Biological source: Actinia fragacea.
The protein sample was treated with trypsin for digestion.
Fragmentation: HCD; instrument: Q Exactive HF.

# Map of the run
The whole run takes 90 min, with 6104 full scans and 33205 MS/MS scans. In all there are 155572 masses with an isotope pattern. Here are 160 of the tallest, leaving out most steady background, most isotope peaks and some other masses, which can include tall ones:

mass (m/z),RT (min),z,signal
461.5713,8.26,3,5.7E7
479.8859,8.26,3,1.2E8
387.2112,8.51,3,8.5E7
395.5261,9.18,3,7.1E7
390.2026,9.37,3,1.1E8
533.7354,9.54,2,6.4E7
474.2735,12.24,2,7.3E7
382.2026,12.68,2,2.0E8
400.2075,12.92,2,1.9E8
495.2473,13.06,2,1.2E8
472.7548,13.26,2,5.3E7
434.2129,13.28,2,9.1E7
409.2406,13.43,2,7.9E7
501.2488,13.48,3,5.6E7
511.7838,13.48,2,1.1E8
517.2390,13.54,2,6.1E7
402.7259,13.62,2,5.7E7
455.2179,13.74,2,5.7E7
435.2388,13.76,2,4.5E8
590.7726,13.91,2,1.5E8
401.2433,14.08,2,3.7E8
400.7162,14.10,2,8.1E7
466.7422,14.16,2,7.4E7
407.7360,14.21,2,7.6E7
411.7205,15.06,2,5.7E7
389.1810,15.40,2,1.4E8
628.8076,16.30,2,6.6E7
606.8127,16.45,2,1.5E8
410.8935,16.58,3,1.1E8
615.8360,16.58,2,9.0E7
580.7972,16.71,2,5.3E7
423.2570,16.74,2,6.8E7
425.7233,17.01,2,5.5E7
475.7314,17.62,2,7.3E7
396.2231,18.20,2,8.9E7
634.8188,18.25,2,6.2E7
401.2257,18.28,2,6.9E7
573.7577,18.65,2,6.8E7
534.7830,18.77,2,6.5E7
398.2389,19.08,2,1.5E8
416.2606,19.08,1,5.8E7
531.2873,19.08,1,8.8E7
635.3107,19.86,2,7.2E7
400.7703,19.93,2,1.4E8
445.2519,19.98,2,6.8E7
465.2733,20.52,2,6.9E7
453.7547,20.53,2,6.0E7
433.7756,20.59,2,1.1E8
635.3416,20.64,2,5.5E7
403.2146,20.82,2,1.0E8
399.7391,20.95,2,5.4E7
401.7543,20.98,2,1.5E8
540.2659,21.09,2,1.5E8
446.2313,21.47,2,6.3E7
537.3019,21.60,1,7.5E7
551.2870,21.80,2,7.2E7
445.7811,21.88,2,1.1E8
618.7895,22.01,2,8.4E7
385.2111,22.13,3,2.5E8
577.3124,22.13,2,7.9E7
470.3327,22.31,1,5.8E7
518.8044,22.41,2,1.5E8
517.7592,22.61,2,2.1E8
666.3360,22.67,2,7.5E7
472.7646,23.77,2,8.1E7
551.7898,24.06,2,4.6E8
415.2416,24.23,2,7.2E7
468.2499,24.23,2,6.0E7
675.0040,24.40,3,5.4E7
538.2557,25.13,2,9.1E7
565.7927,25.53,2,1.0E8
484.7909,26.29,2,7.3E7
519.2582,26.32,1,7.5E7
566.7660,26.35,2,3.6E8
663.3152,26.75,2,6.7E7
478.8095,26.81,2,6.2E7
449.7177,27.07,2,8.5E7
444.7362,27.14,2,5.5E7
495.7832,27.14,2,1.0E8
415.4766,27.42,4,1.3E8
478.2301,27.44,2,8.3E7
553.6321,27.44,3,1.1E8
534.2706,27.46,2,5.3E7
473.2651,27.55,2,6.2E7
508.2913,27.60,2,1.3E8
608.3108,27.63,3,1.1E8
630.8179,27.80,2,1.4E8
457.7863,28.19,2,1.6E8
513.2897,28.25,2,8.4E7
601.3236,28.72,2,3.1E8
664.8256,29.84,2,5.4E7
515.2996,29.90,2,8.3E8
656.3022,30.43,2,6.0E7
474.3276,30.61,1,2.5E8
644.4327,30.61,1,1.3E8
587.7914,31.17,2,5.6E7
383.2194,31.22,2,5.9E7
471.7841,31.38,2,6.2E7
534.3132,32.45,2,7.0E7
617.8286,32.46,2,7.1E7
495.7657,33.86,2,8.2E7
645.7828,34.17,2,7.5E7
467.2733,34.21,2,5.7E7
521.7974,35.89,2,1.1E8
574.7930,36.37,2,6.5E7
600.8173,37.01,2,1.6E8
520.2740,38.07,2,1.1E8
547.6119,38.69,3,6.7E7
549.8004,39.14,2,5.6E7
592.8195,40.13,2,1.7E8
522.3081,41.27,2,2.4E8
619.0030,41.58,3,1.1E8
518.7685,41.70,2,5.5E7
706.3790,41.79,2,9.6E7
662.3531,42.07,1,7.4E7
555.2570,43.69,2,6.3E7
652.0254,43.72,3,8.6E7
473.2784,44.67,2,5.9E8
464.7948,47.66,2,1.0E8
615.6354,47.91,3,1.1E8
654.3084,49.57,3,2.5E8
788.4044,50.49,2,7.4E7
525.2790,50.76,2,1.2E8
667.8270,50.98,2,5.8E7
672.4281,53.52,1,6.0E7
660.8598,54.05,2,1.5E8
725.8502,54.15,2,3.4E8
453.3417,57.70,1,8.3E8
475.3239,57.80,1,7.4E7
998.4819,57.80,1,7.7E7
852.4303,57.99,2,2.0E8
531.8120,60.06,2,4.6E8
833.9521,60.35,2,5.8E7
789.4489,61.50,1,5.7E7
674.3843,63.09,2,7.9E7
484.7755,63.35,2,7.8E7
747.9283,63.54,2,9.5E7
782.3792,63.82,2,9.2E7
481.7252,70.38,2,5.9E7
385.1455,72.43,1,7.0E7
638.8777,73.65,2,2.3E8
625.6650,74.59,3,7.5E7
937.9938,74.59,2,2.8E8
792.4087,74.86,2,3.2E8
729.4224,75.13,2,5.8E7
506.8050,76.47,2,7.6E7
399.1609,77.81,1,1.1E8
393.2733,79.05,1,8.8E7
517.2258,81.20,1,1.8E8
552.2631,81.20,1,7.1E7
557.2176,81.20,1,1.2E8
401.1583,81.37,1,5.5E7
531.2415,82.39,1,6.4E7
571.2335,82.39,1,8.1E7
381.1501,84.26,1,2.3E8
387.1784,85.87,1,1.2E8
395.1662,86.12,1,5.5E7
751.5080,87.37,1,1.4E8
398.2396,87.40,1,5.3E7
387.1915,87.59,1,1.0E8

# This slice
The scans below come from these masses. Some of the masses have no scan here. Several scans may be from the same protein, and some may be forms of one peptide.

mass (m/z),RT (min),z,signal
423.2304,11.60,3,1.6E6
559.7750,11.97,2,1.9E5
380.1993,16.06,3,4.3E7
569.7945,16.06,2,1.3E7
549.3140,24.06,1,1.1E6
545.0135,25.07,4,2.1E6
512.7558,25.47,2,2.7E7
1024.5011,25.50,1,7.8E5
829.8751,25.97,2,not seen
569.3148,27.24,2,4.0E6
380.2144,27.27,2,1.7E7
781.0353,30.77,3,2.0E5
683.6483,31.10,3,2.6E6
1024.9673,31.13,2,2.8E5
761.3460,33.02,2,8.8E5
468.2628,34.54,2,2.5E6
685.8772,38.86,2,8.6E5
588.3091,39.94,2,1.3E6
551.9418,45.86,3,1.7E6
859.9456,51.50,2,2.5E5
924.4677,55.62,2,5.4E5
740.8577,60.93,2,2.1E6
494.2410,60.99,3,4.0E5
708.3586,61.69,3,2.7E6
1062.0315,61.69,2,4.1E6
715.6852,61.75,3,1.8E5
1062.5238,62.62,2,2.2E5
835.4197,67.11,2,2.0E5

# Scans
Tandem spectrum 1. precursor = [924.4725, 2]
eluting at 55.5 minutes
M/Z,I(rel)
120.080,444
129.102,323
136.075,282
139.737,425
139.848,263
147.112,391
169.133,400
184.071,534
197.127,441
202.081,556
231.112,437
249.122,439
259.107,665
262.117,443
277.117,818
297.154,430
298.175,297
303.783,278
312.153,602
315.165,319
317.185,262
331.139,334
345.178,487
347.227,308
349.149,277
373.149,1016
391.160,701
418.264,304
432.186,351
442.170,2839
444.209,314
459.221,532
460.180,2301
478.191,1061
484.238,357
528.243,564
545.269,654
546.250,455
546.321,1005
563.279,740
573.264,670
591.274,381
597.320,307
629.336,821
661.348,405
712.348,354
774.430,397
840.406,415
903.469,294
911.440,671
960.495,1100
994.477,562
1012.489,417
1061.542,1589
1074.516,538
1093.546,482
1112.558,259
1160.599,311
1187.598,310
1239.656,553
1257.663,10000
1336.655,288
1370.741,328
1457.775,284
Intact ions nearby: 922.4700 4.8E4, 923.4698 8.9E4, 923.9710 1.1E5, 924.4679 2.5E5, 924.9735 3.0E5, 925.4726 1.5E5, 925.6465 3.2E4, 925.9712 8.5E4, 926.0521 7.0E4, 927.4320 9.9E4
Possible identities:
1) EFNSLPVTGELDQATVK [0.99]
What each peak is: 120.080 is immonium F, 129.102 is y1-H2O, 147.112 is y1, 169.133 is internal-PV-CO, 184.071 is internal-NS-H2O, 197.127 is internal-PV, 202.081 is internal-NS, 249.122 is a2, 259.107 is b2-H2O, 262.117 is internal-FN, 277.117 is b2, 297.154 is internal-NSL-H2O, 298.175 is internal-SLP, 315.165 is internal-NSL, 331.139 is internal-FNS-H2O, 347.227 is y3, 349.149 is internal-FNS, 373.149 is b3-H2O, 391.160 is b3, 418.264 is y4, 460.180 is b4-H2O, 478.191 is b4, 484.238 is internal-PVTGE, 546.321 is y5, 563.279 is a5, 573.264 is b5-H2O, 591.274 is b5, 597.320 is internal-PVTGEL, 629.336 is y12^2, 661.348 is y6, 774.430 is y7, 903.469 is y8, 960.495 is y9, 1061.542 is y10, 1187.598 is b11, 1239.656 is y12-H2O, 1257.663 is y12, 1370.741 is y13, 1457.775 is y14

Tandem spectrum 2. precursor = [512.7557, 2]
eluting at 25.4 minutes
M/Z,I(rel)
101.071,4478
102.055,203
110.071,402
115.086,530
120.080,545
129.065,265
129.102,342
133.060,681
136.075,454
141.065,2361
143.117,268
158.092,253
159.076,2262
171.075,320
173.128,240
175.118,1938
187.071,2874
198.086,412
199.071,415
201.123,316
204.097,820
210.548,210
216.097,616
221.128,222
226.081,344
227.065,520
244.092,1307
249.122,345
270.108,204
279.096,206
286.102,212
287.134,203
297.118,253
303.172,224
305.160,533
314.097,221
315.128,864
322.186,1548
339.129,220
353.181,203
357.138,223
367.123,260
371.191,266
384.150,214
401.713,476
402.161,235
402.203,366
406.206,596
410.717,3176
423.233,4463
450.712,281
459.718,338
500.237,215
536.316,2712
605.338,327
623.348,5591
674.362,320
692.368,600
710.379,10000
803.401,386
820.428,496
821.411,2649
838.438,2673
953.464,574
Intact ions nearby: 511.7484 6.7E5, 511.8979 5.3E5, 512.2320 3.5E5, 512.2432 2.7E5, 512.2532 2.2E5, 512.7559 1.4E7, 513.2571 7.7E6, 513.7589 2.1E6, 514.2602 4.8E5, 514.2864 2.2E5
Possible identities:
1) ADQSSLTFR [0.99]
What each peak is: 101.071 is immonium Q, 120.080 is immonium F, 158.092 is y1-NH3, 159.076 is a2, 173.128 is internal-SL-CO, 175.118 is y1, 187.071 is b2, 198.086 is internal-QS-H2O, 201.123 is internal-SL, 216.097 is internal-QS, 221.128 is internal-TF-CO, 244.092 is internal-DQ, 249.122 is internal-TF, 287.134 is a3, 297.118 is b3-H2O, 303.172 is y5-H2O^2, 305.160 is y2-NH3, 315.128 is b3, 322.186 is y2, 384.150 is b4-H2O, 402.161 is b4, 406.206 is y3-NH3, 410.717 is y7-H2O^2, 423.233 is y3, 536.316 is y4, 605.338 is y5-H2O, 623.348 is y5, 692.368 is y6-H2O, 710.379 is y6, 820.428 is y7-H2O, 821.411 is y7-NH3, 838.438 is y7, 953.464 is y8

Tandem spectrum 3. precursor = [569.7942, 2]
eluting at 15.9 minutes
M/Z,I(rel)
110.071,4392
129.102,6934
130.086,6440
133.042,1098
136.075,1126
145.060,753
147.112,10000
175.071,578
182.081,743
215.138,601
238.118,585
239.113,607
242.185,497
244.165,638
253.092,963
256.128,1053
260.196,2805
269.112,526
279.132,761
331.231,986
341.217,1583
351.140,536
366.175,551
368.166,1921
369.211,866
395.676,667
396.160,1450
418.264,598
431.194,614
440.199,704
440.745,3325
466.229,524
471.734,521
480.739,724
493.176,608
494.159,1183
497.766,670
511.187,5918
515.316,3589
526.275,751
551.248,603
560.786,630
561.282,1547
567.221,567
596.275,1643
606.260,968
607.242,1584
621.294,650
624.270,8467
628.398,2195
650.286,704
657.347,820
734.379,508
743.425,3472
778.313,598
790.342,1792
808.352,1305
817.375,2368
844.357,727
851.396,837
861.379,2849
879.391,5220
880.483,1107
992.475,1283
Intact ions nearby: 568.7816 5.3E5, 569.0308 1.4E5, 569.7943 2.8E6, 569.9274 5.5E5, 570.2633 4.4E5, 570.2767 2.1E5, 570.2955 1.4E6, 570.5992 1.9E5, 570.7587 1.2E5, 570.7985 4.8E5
Possible identities:
1) SGNHDLPSAIK [0.99]
What each peak is: 110.071 is immonium H, 129.102 is y1-H2O, 130.086 is y1-NH3, 145.060 is b2, 147.112 is y1, 238.118 is internal-PSA-H2O, 242.185 is y2-H2O, 253.092 is internal-HD, 256.128 is internal-PSA, 260.196 is y2, 331.231 is y3, 366.175 is internal-HDL, 368.166 is a4, 369.211 is internal-LPSA, 395.676 is b8-H2O^2, 396.160 is b4, 418.264 is y4, 431.194 is b9-H2O^2, 440.199 is b9^2, 440.745 is y8^2, 493.176 is b5-H2O, 494.159 is b5-NH3, 497.766 is y9^2, 511.187 is b5, 515.316 is y5, 526.275 is y10^2, 560.786 is parent-H2O^2, 561.282 is parent-NH3^2, 596.275 is a6, 606.260 is b6-H2O, 607.242 is b6-NH3, 624.270 is b6, 628.398 is y6, 743.425 is y7, 790.342 is b8-H2O, 808.352 is b8, 851.396 is a9, 861.379 is b9-H2O, 879.391 is b9, 880.483 is y8, 992.475 is b10

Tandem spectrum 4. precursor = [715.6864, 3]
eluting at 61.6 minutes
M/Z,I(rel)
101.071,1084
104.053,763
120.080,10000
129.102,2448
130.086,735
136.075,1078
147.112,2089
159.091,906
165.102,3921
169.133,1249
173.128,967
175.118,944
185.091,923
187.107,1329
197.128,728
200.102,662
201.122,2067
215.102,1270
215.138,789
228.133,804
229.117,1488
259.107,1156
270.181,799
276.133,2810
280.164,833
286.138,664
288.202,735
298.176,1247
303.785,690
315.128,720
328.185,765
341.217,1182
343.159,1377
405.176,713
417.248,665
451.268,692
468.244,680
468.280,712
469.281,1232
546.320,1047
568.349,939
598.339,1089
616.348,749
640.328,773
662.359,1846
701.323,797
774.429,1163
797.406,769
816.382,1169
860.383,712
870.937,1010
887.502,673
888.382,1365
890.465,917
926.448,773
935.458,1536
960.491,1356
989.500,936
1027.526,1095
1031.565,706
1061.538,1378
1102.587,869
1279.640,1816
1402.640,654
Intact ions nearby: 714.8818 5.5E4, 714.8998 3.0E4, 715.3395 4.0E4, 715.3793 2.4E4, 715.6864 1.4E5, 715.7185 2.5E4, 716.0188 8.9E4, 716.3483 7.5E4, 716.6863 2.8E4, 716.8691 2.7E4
Possible identities: no reliable match

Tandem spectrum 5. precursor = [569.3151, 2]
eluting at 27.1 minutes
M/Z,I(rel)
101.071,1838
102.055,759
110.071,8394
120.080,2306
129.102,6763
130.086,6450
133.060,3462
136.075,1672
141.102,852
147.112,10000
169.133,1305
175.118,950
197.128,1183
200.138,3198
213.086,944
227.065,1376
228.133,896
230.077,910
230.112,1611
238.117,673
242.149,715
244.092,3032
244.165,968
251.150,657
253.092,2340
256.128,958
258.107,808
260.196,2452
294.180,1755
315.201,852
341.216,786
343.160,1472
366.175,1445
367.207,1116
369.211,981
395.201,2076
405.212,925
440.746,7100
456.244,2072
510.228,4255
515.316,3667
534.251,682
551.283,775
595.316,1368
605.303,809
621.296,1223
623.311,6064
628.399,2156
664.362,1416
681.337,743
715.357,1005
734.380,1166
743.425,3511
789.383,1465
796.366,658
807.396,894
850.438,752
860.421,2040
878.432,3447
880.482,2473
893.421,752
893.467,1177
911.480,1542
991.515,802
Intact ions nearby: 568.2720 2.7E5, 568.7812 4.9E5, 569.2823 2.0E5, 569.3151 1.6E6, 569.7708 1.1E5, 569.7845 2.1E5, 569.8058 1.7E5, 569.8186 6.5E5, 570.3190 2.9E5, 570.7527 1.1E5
Possible identities:
1) SGIHDLPSAIK [0.99]
What each peak is: 110.071 is immonium H, 129.102 is y1-H2O, 130.086 is y1-NH3, 147.112 is y1, 238.117 is internal-PSA-H2O, 251.150 is internal-IH, 253.092 is internal-HD, 256.128 is internal-PSA, 260.196 is y2, 366.175 is internal-IHD, 367.207 is a4, 369.211 is internal-LPSA, 395.201 is b4, 440.746 is y8^2, 510.228 is b5, 515.316 is y5, 595.316 is a6, 605.303 is b6-H2O, 623.311 is b6, 628.399 is y6, 743.425 is y7, 789.383 is b8-H2O, 807.396 is b8, 850.438 is a9, 860.421 is b9-H2O, 878.432 is b9, 880.482 is y8, 991.515 is b10

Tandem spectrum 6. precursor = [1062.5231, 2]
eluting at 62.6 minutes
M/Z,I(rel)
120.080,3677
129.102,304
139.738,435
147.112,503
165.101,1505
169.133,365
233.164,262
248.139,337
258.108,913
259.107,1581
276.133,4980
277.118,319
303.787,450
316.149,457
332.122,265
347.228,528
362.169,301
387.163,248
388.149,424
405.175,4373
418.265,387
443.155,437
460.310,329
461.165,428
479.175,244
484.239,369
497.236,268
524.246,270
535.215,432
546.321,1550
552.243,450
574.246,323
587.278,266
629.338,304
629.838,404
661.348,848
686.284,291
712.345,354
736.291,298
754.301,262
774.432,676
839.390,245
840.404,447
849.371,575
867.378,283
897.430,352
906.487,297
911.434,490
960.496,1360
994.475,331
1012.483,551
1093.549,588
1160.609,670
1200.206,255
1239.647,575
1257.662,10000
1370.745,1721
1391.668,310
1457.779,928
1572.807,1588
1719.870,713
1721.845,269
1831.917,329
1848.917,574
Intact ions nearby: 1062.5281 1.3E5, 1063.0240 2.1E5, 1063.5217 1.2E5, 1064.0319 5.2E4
Compared with scan 1, this peptide measures about 276.10 Da heavier. Shared peaks include that scan's y5, y6, y7, y9, y12, y12^2, y13 and y14. Moved by the same mass: scan 1's b4 to 754.301 (b6 here), b5 to 867.378 (b7 here).
Possible identities:
1) FQEFN(deam)SLPVTGELDQATVK [0.99]
What each peak is: 120.080 is immonium F, 129.102 is y1-H2O, 147.112 is y1, 248.139 is a2, 258.108 is internal-QE, 259.107 is b2-NH3, 276.133 is b2, 277.118 is internal-EF, 316.149 is internal-N(deam)SL, 347.228 is y3, 387.163 is b3-H2O, 388.149 is b3-NH3, 405.175 is b3, 418.265 is y4, 479.175 is internal-EFN(deam)S, 484.239 is internal-PVTGE, 524.246 is a4, 535.215 is b4-NH3, 546.321 is y5, 552.243 is b4, 629.338 is y12^2, 629.838 is y12^2 13C, 661.348 is y6, 736.291 is b6-H2O, 754.301 is b6, 774.432 is y7, 839.390 is a7, 849.371 is b7-H2O, 867.378 is b7, 960.496 is y9, 1160.609 is y11, 1239.647 is y12-H2O, 1257.662 is y12, 1370.745 is y13, 1457.779 is y14, 1572.807 is y15, 1719.870 is y16, 1848.917 is y17

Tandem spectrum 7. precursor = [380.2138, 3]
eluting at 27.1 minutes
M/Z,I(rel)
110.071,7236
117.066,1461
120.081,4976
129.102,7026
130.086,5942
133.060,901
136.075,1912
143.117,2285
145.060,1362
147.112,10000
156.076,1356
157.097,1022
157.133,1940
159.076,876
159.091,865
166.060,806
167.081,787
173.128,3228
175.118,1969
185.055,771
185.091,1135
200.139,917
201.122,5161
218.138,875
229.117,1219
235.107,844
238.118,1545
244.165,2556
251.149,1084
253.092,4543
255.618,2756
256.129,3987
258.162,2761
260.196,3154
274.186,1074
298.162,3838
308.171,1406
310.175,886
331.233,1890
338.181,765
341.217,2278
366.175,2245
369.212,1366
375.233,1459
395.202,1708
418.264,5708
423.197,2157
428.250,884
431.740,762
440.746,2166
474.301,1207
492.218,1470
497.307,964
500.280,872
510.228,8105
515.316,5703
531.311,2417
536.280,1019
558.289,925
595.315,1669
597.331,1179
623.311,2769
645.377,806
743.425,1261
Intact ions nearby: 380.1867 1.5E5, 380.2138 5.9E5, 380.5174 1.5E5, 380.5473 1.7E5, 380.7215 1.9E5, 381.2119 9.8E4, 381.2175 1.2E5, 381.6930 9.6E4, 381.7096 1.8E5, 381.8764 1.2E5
Possible identities:
1) SGIHDLPSAIK selected as M+1 [0.99]
What each peak is: 110.071 is immonium H, 117.066 is a2, 129.102 is y1-H2O, 130.086 is y1-NH3, 145.060 is b2, 147.112 is y1, 157.097 is internal-PS-CO, 159.076 is internal-SA, 167.081 is internal-PS-H2O, 185.091 is internal-PS, 201.122 is y4-NH3^2, 229.117 is internal-DL, 238.118 is internal-PSA-H2O, 251.149 is internal-IH, 253.092 is internal-HD, 255.618 is b5^2, 256.129 is internal-PSA, 258.162 is y5^2, 260.196 is y2, 308.171 is internal-GIH, 331.233 is y3, 366.175 is internal-IHD, 369.212 is internal-LPSA, 395.202 is b4, 418.264 is y4, 423.197 is internal-GIHD, 431.740 is y8-H2O^2, 440.746 is y8^2, 492.218 is b5-H2O, 497.307 is y5-H2O, 510.228 is b5, 515.316 is y5, 595.315 is a6, 623.311 is b6, 743.425 is y7

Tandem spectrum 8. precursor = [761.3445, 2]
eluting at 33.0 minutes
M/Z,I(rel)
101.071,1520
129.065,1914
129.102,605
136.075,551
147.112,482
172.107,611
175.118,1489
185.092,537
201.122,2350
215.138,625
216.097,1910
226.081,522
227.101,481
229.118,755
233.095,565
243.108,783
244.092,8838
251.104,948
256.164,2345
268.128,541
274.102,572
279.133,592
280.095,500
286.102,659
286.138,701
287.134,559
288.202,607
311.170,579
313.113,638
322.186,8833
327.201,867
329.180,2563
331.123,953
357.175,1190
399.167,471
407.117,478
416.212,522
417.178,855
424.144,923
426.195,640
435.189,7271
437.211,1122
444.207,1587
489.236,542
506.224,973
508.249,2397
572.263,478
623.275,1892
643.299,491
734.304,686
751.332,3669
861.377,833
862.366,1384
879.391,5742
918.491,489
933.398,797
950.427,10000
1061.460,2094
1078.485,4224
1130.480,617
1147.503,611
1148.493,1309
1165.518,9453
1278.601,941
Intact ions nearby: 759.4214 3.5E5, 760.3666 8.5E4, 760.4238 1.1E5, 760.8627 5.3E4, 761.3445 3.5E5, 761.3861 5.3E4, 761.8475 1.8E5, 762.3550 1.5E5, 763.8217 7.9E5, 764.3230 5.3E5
Possible identities:
1) GADLSQAQQDADFR [0.99]
What each peak is: 101.071 is a2, 129.065 is b2, 175.118 is y1, 201.122 is internal-LS, 216.097 is a3, 226.081 is b3-H2O, 229.118 is internal-DL, 244.092 is b3, 287.134 is internal-SQA, 322.186 is y2, 329.180 is a4, 357.175 is b4, 416.212 is a5, 426.195 is b5-H2O, 437.211 is y3, 444.207 is b5, 508.249 is y4, 572.263 is b6, 623.275 is y5, 643.299 is b7, 734.304 is y6-NH3, 751.332 is y6, 861.377 is y7-H2O, 862.366 is y7-NH3, 879.391 is y7, 933.398 is y8-NH3, 950.427 is y8, 1061.460 is y9-NH3, 1078.485 is y9, 1147.503 is y10-H2O, 1148.493 is y10-NH3, 1165.518 is y10, 1278.601 is y11

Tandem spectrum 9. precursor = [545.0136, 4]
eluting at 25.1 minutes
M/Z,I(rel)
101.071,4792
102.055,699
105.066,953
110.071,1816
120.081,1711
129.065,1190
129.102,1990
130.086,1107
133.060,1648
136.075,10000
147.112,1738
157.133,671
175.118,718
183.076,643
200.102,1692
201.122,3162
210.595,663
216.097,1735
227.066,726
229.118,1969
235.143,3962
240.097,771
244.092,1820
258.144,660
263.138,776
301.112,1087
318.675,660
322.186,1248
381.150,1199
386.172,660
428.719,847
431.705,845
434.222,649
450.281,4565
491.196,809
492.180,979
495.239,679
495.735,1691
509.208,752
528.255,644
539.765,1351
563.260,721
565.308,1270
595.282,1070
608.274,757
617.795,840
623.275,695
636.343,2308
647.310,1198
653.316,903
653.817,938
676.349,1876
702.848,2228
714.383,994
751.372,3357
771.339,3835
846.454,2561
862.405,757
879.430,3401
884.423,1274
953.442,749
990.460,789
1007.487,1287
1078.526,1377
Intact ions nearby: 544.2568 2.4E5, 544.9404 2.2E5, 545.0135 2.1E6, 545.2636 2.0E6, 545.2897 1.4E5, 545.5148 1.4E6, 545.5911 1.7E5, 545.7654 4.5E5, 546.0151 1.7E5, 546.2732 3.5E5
Possible identities:
1) YVQHGADLSQAQQDADFRK [0.99]
What each peak is: 101.071 is immonium Q, 110.071 is immonium H, 120.081 is immonium F, 129.065 is internal-GA, 129.102 is y1-H2O, 130.086 is y1-NH3, 136.075 is immonium Y, 147.112 is y1, 200.102 is internal-QA, 201.122 is internal-LS, 216.097 is internal-SQ, 229.118 is internal-DL, 235.143 is a2, 244.092 is internal-QD, 263.138 is b2, 318.675 is y5^2, 381.150 is internal-HGAD, 386.172 is b7^2, 431.705 is y7-NH3^2, 450.281 is y3, 495.239 is y8-H2O^2, 495.735 is y8-NH3^2, 528.255 is b4, 539.765 is y9^2, 565.308 is y4, 595.282 is y10-NH3^2, 636.343 is y5, 647.310 is y11^2, 751.372 is y6, 771.339 is b7, 862.405 is y7-NH3, 879.430 is y7, 884.423 is b8, 953.442 is b9-H2O, 990.460 is y8-NH3, 1007.487 is y8, 1078.526 is y9

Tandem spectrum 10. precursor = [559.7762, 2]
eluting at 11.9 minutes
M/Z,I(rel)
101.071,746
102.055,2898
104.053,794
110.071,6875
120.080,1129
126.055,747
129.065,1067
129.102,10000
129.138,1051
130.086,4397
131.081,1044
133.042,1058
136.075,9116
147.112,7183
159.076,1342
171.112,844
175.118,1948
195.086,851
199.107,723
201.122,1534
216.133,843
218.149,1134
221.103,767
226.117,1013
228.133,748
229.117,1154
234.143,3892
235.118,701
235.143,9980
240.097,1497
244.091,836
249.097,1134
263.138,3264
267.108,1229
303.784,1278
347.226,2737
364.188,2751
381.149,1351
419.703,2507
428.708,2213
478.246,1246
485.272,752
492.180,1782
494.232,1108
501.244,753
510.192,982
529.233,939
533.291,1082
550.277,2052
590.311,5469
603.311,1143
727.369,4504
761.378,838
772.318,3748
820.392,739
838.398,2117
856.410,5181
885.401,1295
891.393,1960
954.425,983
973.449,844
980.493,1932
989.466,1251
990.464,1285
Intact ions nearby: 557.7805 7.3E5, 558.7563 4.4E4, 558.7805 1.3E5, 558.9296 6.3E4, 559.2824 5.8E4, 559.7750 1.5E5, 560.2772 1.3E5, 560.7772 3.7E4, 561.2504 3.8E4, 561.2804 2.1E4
Possible identities:
1) YVEHGADLSK [0.99]
What each peak is: 101.071 is internal-GA-CO, 102.055 is immonium E, 110.071 is immonium H, 129.065 is internal-GA, 129.102 is y1-H2O, 130.086 is y1-NH3, 136.075 is immonium Y, 147.112 is y1, 195.086 is internal-HG, 201.122 is internal-LS, 216.133 is y2-H2O, 229.117 is internal-VE, 234.143 is y2, 235.143 is a2, 244.091 is internal-GAD, 249.097 is internal-EH-H2O, 263.138 is b2, 267.108 is internal-EH, 347.226 is y3, 364.188 is y7^2, 381.149 is internal-HGAD, 419.703 is y8-H2O^2, 428.708 is y8^2, 478.246 is y9^2, 501.244 is a4, 529.233 is b4, 533.291 is y5, 590.311 is y6, 727.369 is y7, 772.318 is b7, 838.398 is y8-H2O, 856.410 is y8, 885.401 is b8, 954.425 is b9-H2O

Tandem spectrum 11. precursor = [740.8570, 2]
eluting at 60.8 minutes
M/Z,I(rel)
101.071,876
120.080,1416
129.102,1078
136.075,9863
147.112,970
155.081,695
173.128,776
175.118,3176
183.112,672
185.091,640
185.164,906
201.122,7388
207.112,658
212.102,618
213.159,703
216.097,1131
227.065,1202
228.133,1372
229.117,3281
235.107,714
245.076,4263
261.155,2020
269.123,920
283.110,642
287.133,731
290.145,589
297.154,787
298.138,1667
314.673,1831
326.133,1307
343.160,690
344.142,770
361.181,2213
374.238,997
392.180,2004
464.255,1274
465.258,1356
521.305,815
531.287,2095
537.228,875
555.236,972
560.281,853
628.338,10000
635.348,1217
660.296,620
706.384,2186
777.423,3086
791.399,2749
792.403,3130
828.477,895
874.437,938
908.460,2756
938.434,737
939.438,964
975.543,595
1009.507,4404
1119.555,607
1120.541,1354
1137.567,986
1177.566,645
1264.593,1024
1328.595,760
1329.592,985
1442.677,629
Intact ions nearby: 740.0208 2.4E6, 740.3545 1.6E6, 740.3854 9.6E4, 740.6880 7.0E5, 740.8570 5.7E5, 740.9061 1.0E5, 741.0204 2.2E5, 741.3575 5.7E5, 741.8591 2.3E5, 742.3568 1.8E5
Possible identities:
1) EDVQTMAANFLNK [0.99]
What each peak is: 101.071 is immonium Q, 120.080 is immonium F, 129.102 is y1-H2O, 147.112 is y1, 227.065 is b2-H2O, 245.076 is b2, 261.155 is y2, 326.133 is b3-H2O, 343.160 is internal-DVQ, 344.142 is b3, 374.238 is y3, 521.305 is y4, 555.236 is b5-H2O, 560.281 is y10-H2O^2, 635.348 is y5, 706.384 is y6, 777.423 is y7, 908.460 is y8, 1009.507 is y9, 1119.555 is y10-H2O, 1120.541 is y10-NH3, 1137.567 is y10

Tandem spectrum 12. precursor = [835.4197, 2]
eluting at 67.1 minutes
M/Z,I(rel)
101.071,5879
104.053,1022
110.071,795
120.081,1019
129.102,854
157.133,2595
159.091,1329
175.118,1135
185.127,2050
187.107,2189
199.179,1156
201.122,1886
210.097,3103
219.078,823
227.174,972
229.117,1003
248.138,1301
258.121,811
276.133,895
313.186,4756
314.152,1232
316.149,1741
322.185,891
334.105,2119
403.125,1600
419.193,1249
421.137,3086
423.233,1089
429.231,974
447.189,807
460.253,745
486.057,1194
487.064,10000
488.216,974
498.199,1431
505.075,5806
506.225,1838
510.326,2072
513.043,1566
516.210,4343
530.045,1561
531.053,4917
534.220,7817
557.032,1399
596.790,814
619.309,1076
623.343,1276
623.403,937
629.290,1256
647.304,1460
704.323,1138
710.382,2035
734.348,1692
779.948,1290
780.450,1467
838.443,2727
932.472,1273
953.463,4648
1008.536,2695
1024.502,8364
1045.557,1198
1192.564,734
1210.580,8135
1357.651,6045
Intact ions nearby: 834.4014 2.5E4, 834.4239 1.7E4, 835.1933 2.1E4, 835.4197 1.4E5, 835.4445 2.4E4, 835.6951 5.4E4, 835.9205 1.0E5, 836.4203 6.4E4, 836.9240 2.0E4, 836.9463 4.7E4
Compared with scan 2, this peptide measures about 645.33 Da heavier. Shared peaks include that scan's y1, y2, y3, y5, y6, y7 and y8.
Possible identities:
1) ALQFWADQSSLTFR [0.99]
What each peak is: 101.071 is immonium Q, 120.081 is immonium F, 157.133 is a2, 159.091 is immonium W, 175.118 is y1, 185.127 is b2, 313.186 is b3, 322.185 is y2, 423.233 is y3, 460.253 is b4, 596.790 is y10-H2O^2, 623.343 is y5, 710.382 is y6, 734.348 is y12-H2O^2, 838.443 is y7, 953.463 is y8, 1024.502 is y9, 1192.564 is y10-H2O, 1210.580 is y10, 1357.651 is y11

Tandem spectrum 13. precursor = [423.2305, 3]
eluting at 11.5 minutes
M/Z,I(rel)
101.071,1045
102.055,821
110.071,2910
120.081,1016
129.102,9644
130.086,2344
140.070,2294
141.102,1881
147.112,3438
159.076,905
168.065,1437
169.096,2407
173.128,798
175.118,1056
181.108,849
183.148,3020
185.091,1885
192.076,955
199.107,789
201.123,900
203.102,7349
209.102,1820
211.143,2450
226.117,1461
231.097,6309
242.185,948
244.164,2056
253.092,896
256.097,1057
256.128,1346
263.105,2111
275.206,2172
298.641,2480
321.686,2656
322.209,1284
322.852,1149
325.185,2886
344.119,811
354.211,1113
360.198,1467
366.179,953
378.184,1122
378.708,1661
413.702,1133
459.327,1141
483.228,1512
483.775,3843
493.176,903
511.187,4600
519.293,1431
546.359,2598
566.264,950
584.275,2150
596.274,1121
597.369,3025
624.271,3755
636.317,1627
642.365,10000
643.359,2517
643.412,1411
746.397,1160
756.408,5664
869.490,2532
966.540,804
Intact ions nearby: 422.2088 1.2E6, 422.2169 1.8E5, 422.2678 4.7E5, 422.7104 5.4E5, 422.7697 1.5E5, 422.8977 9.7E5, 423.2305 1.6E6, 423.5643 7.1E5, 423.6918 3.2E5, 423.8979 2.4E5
Possible identities:
1) SGNHDLPSAIKK selected as M+1 [0.99]
What each peak is: 110.071 is immonium H, 129.102 is y1-H2O, 130.086 is y1-NH3, 147.112 is y1, 256.097 is b5^2, 275.206 is y2, 322.209 is y6^2, 459.327 is y4, 493.176 is b5-H2O, 511.187 is b5, 546.359 is y5, 596.274 is a6, 624.271 is b6, 643.412 is y6

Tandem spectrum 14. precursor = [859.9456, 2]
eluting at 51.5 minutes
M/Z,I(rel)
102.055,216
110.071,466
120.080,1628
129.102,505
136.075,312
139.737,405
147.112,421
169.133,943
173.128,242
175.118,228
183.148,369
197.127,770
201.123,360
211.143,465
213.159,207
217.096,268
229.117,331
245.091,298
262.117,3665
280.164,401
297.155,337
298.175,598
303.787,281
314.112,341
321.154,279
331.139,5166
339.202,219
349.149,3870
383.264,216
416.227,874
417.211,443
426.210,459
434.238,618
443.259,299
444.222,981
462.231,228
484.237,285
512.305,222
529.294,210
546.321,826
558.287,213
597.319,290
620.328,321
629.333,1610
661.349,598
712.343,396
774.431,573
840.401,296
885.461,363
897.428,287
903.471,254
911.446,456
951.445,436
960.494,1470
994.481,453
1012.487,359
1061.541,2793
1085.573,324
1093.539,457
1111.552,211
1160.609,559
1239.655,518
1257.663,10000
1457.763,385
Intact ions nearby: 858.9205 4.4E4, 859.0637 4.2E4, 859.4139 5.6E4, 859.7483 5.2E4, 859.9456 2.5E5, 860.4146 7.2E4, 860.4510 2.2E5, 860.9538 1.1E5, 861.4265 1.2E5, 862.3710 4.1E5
Relative to scan 1, this peptide measures about 129.05 Da lighter. Recurring here: that scan's y6, y7, y8, y9, y10, y12, y12^2 and y14. Shifted by that mass: that scan's b5 to 462.231 (b4 here).
Possible identities:
1) FNSLPVTGELDQATVK [0.99]
What each peak is: 102.055 is immonium E, 120.080 is immonium F, 129.102 is y1-H2O, 147.112 is y1, 169.133 is internal-PV-CO, 173.128 is internal-SL-CO, 183.148 is internal-LP-CO, 197.127 is internal-PV, 201.123 is internal-SL, 211.143 is internal-LP, 229.117 is internal-LD, 245.091 is b2-NH3, 262.117 is b2, 280.164 is internal-SLP-H2O, 298.175 is internal-SLP, 321.154 is a3, 331.139 is b3-H2O, 349.149 is b3, 434.238 is a4, 444.222 is b4-H2O, 462.231 is b4, 484.237 is internal-PVTGE, 529.294 is y5-NH3, 546.321 is y5, 597.319 is internal-PVTGEL, 620.328 is y12-H2O^2, 629.333 is y12^2, 661.349 is y6, 774.431 is y7, 885.461 is y8-H2O, 903.471 is y8, 960.494 is y9, 1061.541 is y10, 1160.609 is y11, 1239.655 is y12-H2O, 1257.663 is y12, 1457.763 is y14

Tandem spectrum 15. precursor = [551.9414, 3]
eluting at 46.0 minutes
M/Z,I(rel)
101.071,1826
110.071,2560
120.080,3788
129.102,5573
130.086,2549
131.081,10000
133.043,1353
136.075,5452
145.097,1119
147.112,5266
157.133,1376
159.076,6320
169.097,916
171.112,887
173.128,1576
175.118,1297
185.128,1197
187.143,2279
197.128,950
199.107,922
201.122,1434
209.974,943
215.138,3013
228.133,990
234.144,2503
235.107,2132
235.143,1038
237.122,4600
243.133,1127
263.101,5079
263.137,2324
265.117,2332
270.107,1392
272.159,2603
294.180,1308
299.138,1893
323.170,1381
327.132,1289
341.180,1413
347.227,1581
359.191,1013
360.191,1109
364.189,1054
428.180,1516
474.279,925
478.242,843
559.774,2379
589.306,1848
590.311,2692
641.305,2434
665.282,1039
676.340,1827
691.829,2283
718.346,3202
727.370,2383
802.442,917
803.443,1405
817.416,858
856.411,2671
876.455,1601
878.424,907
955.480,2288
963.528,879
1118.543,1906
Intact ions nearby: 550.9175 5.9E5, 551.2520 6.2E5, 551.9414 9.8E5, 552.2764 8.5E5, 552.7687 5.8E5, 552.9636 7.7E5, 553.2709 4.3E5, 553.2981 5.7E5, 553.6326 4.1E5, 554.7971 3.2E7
Against scan 10, this peptide measures about 535.26 Da heavier. The peaks in common include that scan's y1, y2, y3, y6, y7, y7^2, y8 and y9^2.
Possible identities:
1) SALTYYVEHGADLSK [0.99]
What each peak is: 110.071 is immonium H, 129.102 is y1-H2O, 130.086 is y1-NH3, 131.081 is a2, 136.075 is immonium Y, 147.112 is y1, 157.133 is internal-AL-CO, 159.076 is b2, 173.128 is internal-LS-CO, 185.128 is internal-AL, 187.143 is internal-LT-CO, 197.128 is internal-LT-H2O, 201.122 is internal-LS, 215.138 is internal-LT, 234.144 is y2, 235.143 is internal-YV-CO, 237.122 is internal-TY-CO, 263.137 is internal-YV, 265.117 is internal-TY, 272.159 is b3, 299.138 is internal-YY-CO, 327.132 is internal-YY, 347.227 is y3, 364.189 is y7^2, 428.180 is internal-TYY, 478.242 is y9^2, 559.774 is y10^2, 590.311 is y6, 641.305 is y11^2, 691.829 is y12^2, 727.370 is y7, 856.411 is y8, 955.480 is y9, 1118.543 is y10

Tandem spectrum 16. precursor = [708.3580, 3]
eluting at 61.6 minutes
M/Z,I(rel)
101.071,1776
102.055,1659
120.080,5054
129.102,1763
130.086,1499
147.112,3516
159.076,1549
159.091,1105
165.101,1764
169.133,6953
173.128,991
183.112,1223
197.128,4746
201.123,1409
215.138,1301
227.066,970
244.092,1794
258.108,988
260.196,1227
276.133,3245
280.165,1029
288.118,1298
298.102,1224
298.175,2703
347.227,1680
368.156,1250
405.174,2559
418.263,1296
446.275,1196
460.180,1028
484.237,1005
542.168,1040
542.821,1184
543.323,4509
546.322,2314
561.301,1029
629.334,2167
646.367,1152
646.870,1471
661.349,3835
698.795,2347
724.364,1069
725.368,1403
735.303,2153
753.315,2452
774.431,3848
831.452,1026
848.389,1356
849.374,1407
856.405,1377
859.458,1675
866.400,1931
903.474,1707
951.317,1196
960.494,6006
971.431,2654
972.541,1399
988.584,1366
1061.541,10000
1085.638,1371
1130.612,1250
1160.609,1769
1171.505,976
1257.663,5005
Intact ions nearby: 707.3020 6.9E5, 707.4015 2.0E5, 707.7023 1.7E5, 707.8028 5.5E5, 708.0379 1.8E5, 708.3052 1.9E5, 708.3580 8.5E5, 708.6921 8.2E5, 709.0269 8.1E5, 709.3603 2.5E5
Against scan 6, this peptide measures about 0.98 Da lighter. Recurring here: that scan's y4, y5, y6, y7, y9, y11, y12 and y12^2. Shifted by that mass: that scan's b6 to 753.315, b7 to 866.400.
Possible identities:
1) FQEFNSLPVTGELDQATVK [0.99]
What each peak is: 101.071 is immonium Q, 102.055 is immonium E, 120.080 is immonium F, 129.102 is y1-H2O, 130.086 is y1-NH3, 147.112 is y1, 159.076 is internal-TG, 169.133 is internal-PV-CO, 197.128 is internal-PV, 201.123 is y4-NH3^2, 244.092 is internal-DQ, 258.108 is internal-QE, 276.133 is b2, 280.165 is internal-SLP-H2O, 288.118 is internal-TGE, 298.175 is internal-SLP, 347.227 is y3, 405.174 is b3, 418.263 is y4, 484.237 is internal-PVTGE, 546.322 is y5, 629.334 is y12^2, 661.349 is y6, 735.303 is b6-H2O, 753.315 is b6, 774.431 is y7, 848.389 is b7-H2O, 849.374 is b7-NH3, 866.400 is b7, 903.474 is y8, 960.494 is y9, 1061.541 is y10, 1160.609 is y11, 1257.663 is y12

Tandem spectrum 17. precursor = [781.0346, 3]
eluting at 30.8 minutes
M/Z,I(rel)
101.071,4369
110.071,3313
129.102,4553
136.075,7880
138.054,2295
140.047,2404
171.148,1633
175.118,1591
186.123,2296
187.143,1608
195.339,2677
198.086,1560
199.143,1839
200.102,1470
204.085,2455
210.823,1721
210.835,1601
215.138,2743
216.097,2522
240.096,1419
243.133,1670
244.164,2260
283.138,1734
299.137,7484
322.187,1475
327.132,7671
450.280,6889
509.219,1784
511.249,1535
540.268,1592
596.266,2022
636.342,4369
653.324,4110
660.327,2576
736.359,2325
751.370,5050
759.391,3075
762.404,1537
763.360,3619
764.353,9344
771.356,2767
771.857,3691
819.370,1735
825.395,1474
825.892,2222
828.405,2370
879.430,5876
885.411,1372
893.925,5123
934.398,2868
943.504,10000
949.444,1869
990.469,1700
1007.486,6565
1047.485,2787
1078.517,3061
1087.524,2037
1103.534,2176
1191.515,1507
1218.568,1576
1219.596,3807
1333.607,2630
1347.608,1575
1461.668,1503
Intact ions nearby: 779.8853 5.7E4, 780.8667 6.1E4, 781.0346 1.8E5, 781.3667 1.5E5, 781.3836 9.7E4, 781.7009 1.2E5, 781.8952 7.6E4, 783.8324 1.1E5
Possible identities:
1) YYVQHGADLSQAQQDADFRK selected as M+1 [0.99]
What each peak is: 101.071 is immonium Q, 110.071 is immonium H, 129.102 is y1-H2O, 136.075 is immonium Y, 198.086 is internal-SQ-H2O, 200.102 is internal-QA, 216.097 is internal-SQ, 299.137 is a2, 327.132 is b2, 450.280 is y3, 636.342 is y5, 751.370 is y6, 819.370 is b7, 825.395 is y15^2, 825.892 is y15^2 13C, 879.430 is y7, 885.411 is y16-NH3^2, 893.925 is y16^2, 934.398 is b8, 949.444 is y17-NH3^2, 990.469 is y8-NH3, 1007.486 is y8, 1047.485 is b9, 1078.517 is y9, 1333.607 is b12, 1461.668 is b13

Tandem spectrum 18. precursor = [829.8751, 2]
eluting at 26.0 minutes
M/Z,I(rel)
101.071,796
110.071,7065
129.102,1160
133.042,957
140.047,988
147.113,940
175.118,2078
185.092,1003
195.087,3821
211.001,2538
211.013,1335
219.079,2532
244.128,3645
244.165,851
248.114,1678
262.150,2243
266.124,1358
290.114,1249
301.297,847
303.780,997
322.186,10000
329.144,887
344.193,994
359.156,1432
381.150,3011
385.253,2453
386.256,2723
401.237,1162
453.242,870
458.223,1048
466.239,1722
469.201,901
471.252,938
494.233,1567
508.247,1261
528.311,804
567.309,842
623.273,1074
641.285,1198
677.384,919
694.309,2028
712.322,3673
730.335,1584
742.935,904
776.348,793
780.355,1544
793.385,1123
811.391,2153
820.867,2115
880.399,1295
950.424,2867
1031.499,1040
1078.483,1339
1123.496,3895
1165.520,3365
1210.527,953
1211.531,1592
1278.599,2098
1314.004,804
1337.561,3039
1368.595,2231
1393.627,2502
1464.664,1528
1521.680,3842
Relative to scan 8, this peptide measures about 137.06 Da heavier. The peaks in common include that scan's y1, y2, y4, y5, y8, y9, y10 and y11. Shifted by that mass: scan 8's b2 to 266.124 (b3 here), b3 to 381.150 (b4 here), b4 to 494.233 (b5 here), b7 to 780.355 (b8 here).
Possible identities:
1) HGADLSQAQQDADFR [0.99]
What each peak is: 101.071 is immonium Q, 110.071 is immonium H, 175.118 is y1, 195.087 is b2, 248.114 is b3-H2O, 266.124 is b3, 322.186 is y2, 381.150 is b4, 466.239 is a5, 494.233 is b5, 508.247 is y4, 623.273 is y5, 780.355 is b8, 820.867 is parent-H2O^2, 950.424 is y8, 1078.483 is y9, 1165.520 is y10, 1278.599 is y11, 1337.561 is b13, 1393.627 is y12, 1464.664 is y13, 1521.680 is y14

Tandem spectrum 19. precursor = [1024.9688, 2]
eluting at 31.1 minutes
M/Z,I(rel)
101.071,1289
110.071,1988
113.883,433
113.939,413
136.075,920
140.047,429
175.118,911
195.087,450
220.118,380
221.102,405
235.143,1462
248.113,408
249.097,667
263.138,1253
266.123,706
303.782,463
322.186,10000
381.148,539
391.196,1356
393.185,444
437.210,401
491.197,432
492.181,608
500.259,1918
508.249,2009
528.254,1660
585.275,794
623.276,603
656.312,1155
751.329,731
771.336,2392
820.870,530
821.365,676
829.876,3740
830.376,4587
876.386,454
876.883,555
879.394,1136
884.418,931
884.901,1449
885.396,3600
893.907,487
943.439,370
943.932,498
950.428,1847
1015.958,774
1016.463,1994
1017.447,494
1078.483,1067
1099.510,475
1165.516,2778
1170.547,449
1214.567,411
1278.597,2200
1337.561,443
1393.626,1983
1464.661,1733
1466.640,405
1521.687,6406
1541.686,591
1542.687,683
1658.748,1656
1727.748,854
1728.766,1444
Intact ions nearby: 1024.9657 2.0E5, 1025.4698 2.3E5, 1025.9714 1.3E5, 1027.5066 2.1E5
Against scan 9, the neutral mass is about 128.10 Da lighter. The peaks in common include that scan's b2, b4, b7 and b8. Shifted by that mass: that scan's y3 to 322.186 (y2 here), y4 to 437.210 (y3 here), y5 to 508.249 (y4 here), y6 to 623.276 (y5 here), y7 to 751.329 (y6 here).
Possible identities:
1) YVQHGADLSQAQQDADFR [0.99]
What each peak is: 101.071 is immonium Q, 110.071 is immonium H, 136.075 is immonium Y, 175.118 is y1, 195.087 is internal-HG, 235.143 is a2, 263.138 is b2, 266.123 is internal-QH, 322.186 is y2, 381.148 is internal-HGAD, 391.196 is b3, 437.210 is y3, 500.259 is a4, 508.249 is y4, 528.254 is b4, 585.275 is b5, 623.276 is y5, 656.312 is b6, 751.329 is y6, 771.336 is b7, 820.870 is y15-H2O^2, 821.365 is y15-NH3^2, 829.876 is y15^2, 830.376 is y15^2 13C, 879.394 is y7, 884.418 is b8, 884.901 is y16-H2O^2, 885.396 is y16-NH3^2, 893.907 is y16^2, 943.439 is y17^2, 950.428 is y8, 1015.958 is parent-H2O^2, 1016.463 is parent-NH3^2, 1078.483 is y9, 1099.510 is b10, 1165.516 is y10, 1170.547 is b11, 1278.597 is y11, 1393.626 is y12, 1464.661 is y13, 1521.687 is y14, 1541.686 is b14, 1542.687 is b14 13C, 1658.748 is y15, 1727.748 is b16, 1728.766 is b16 13C

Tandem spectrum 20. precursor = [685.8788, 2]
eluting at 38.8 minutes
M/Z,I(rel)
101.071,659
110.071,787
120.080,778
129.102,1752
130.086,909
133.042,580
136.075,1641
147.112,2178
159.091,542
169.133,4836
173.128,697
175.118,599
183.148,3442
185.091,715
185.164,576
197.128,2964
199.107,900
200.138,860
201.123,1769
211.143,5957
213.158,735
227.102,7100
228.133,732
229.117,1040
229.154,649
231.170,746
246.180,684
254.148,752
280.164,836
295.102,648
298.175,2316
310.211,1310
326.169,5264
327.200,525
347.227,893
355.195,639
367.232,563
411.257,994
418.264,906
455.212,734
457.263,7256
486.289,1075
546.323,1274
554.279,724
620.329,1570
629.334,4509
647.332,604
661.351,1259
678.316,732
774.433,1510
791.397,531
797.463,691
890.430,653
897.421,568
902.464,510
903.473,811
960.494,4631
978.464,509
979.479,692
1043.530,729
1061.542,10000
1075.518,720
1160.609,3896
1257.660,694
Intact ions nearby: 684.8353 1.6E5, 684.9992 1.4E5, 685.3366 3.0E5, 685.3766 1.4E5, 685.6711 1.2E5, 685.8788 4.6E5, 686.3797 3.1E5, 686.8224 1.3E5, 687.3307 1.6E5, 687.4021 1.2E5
Compared with scan 14, this peptide measures about 348.13 Da lighter. Shared peaks include that scan's y6, y7, y8, y9, y10, y11, y12 and y12^2.
Possible identities:
1) LPVTGELDQATVK [0.99]
What each peak is: 101.071 is immonium Q, 129.102 is y1-H2O, 130.086 is y1-NH3, 147.112 is y1, 169.133 is internal-PV-CO, 173.128 is internal-VT-CO, 183.148 is a2, 197.128 is internal-PV, 201.123 is internal-VT, 211.143 is b2, 229.117 is internal-LD, 229.154 is y2-NH3, 246.180 is y2, 280.164 is internal-PVT-H2O, 298.175 is internal-PVT, 310.211 is b3, 347.227 is y3, 355.195 is internal-PVTG, 411.257 is b4, 418.264 is y4, 546.323 is y5, 620.329 is y12-H2O^2, 629.334 is y12^2, 661.351 is y6, 774.433 is y7, 903.473 is y8, 960.494 is y9, 1043.530 is y10-H2O, 1061.542 is y10, 1160.609 is y11, 1257.660 is y12

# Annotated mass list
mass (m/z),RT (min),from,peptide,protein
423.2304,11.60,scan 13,SGNHDLPSAIKK selected as M+1,50 kDa hatching enzyme-like (A0A6P8H6G9)
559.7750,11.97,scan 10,YVEHGADLSK,a variant or close relative of 50 kDa hatching enzyme-like (A0A6P8H6G9)
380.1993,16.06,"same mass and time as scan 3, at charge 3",SGNHDLPSAIK,50 kDa hatching enzyme-like (A0A6P8H6G9)
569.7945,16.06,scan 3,SGNHDLPSAIK,50 kDa hatching enzyme-like (A0A6P8H6G9)
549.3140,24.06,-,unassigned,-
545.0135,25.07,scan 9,YVQHGADLSQAQQDADFRK,50 kDa hatching enzyme-like (A0A6P8H6G9)
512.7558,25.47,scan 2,ADQSSLTFR,50 kDa hatching enzyme-like (A0A6P8H6G9)
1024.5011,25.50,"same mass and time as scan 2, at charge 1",ADQSSLTFR,50 kDa hatching enzyme-like (A0A6P8H6G9)
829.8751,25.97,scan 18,HGADLSQAQQDADFR,50 kDa hatching enzyme-like (A0A6P8H6G9)
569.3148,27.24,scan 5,SGIHDLPSAIK,a variant or close relative of 50 kDa hatching enzyme-like (A0A6P8H6G9)
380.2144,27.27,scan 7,SGIHDLPSAIK selected as M+1,a variant or close relative of 50 kDa hatching enzyme-like (A0A6P8H6G9)
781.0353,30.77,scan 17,YYVQHGADLSQAQQDADFRK selected as M+1,50 kDa hatching enzyme-like (A0A6P8H6G9)
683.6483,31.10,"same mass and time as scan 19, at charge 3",YVQHGADLSQAQQDADFR,50 kDa hatching enzyme-like (A0A6P8H6G9)
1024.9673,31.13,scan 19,YVQHGADLSQAQQDADFR,50 kDa hatching enzyme-like (A0A6P8H6G9)
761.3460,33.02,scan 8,GADLSQAQQDADFR,50 kDa hatching enzyme-like (A0A6P8H6G9)
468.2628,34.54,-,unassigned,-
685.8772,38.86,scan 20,LPVTGELDQATVK,50 kDa hatching enzyme-like (A0A6P8H6G9)
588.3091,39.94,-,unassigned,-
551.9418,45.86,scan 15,SALTYYVEHGADLSK,a variant or close relative of 50 kDa hatching enzyme-like (A0A6P8H6G9)
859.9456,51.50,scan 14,FNSLPVTGELDQATVK,50 kDa hatching enzyme-like (A0A6P8H6G9)
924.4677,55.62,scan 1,EFNSLPVTGELDQATVK,50 kDa hatching enzyme-like (A0A6P8H6G9)
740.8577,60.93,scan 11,EDVQTMAANFLNK,50 kDa hatching enzyme-like (A0A6P8H6G9)
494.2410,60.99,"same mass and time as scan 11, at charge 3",EDVQTMAANFLNK,50 kDa hatching enzyme-like (A0A6P8H6G9)
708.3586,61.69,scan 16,FQEFNSLPVTGELDQATVK,50 kDa hatching enzyme-like (A0A6P8H6G9)
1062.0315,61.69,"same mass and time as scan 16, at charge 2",FQEFNSLPVTGELDQATVK,50 kDa hatching enzyme-like (A0A6P8H6G9)
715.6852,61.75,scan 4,unassigned,-
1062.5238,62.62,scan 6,FQEFN(deam)SLPVTGELDQATVK,50 kDa hatching enzyme-like (A0A6P8H6G9)
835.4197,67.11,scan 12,ALQFWADQSSLTFR,50 kDa hatching enzyme-like (A0A6P8H6G9)

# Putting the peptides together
- Scans 1, 2, 3, 5, 6, 7, 8, 9, 10, 11, 12, 13, 14, 15, 16, 17, 18, 19 and 20: 17 peptides of 50 kDa hatching enzyme-like (LOC116289245, A0A6P8H6G9, Actinia tenebrosa) or of its close relatives.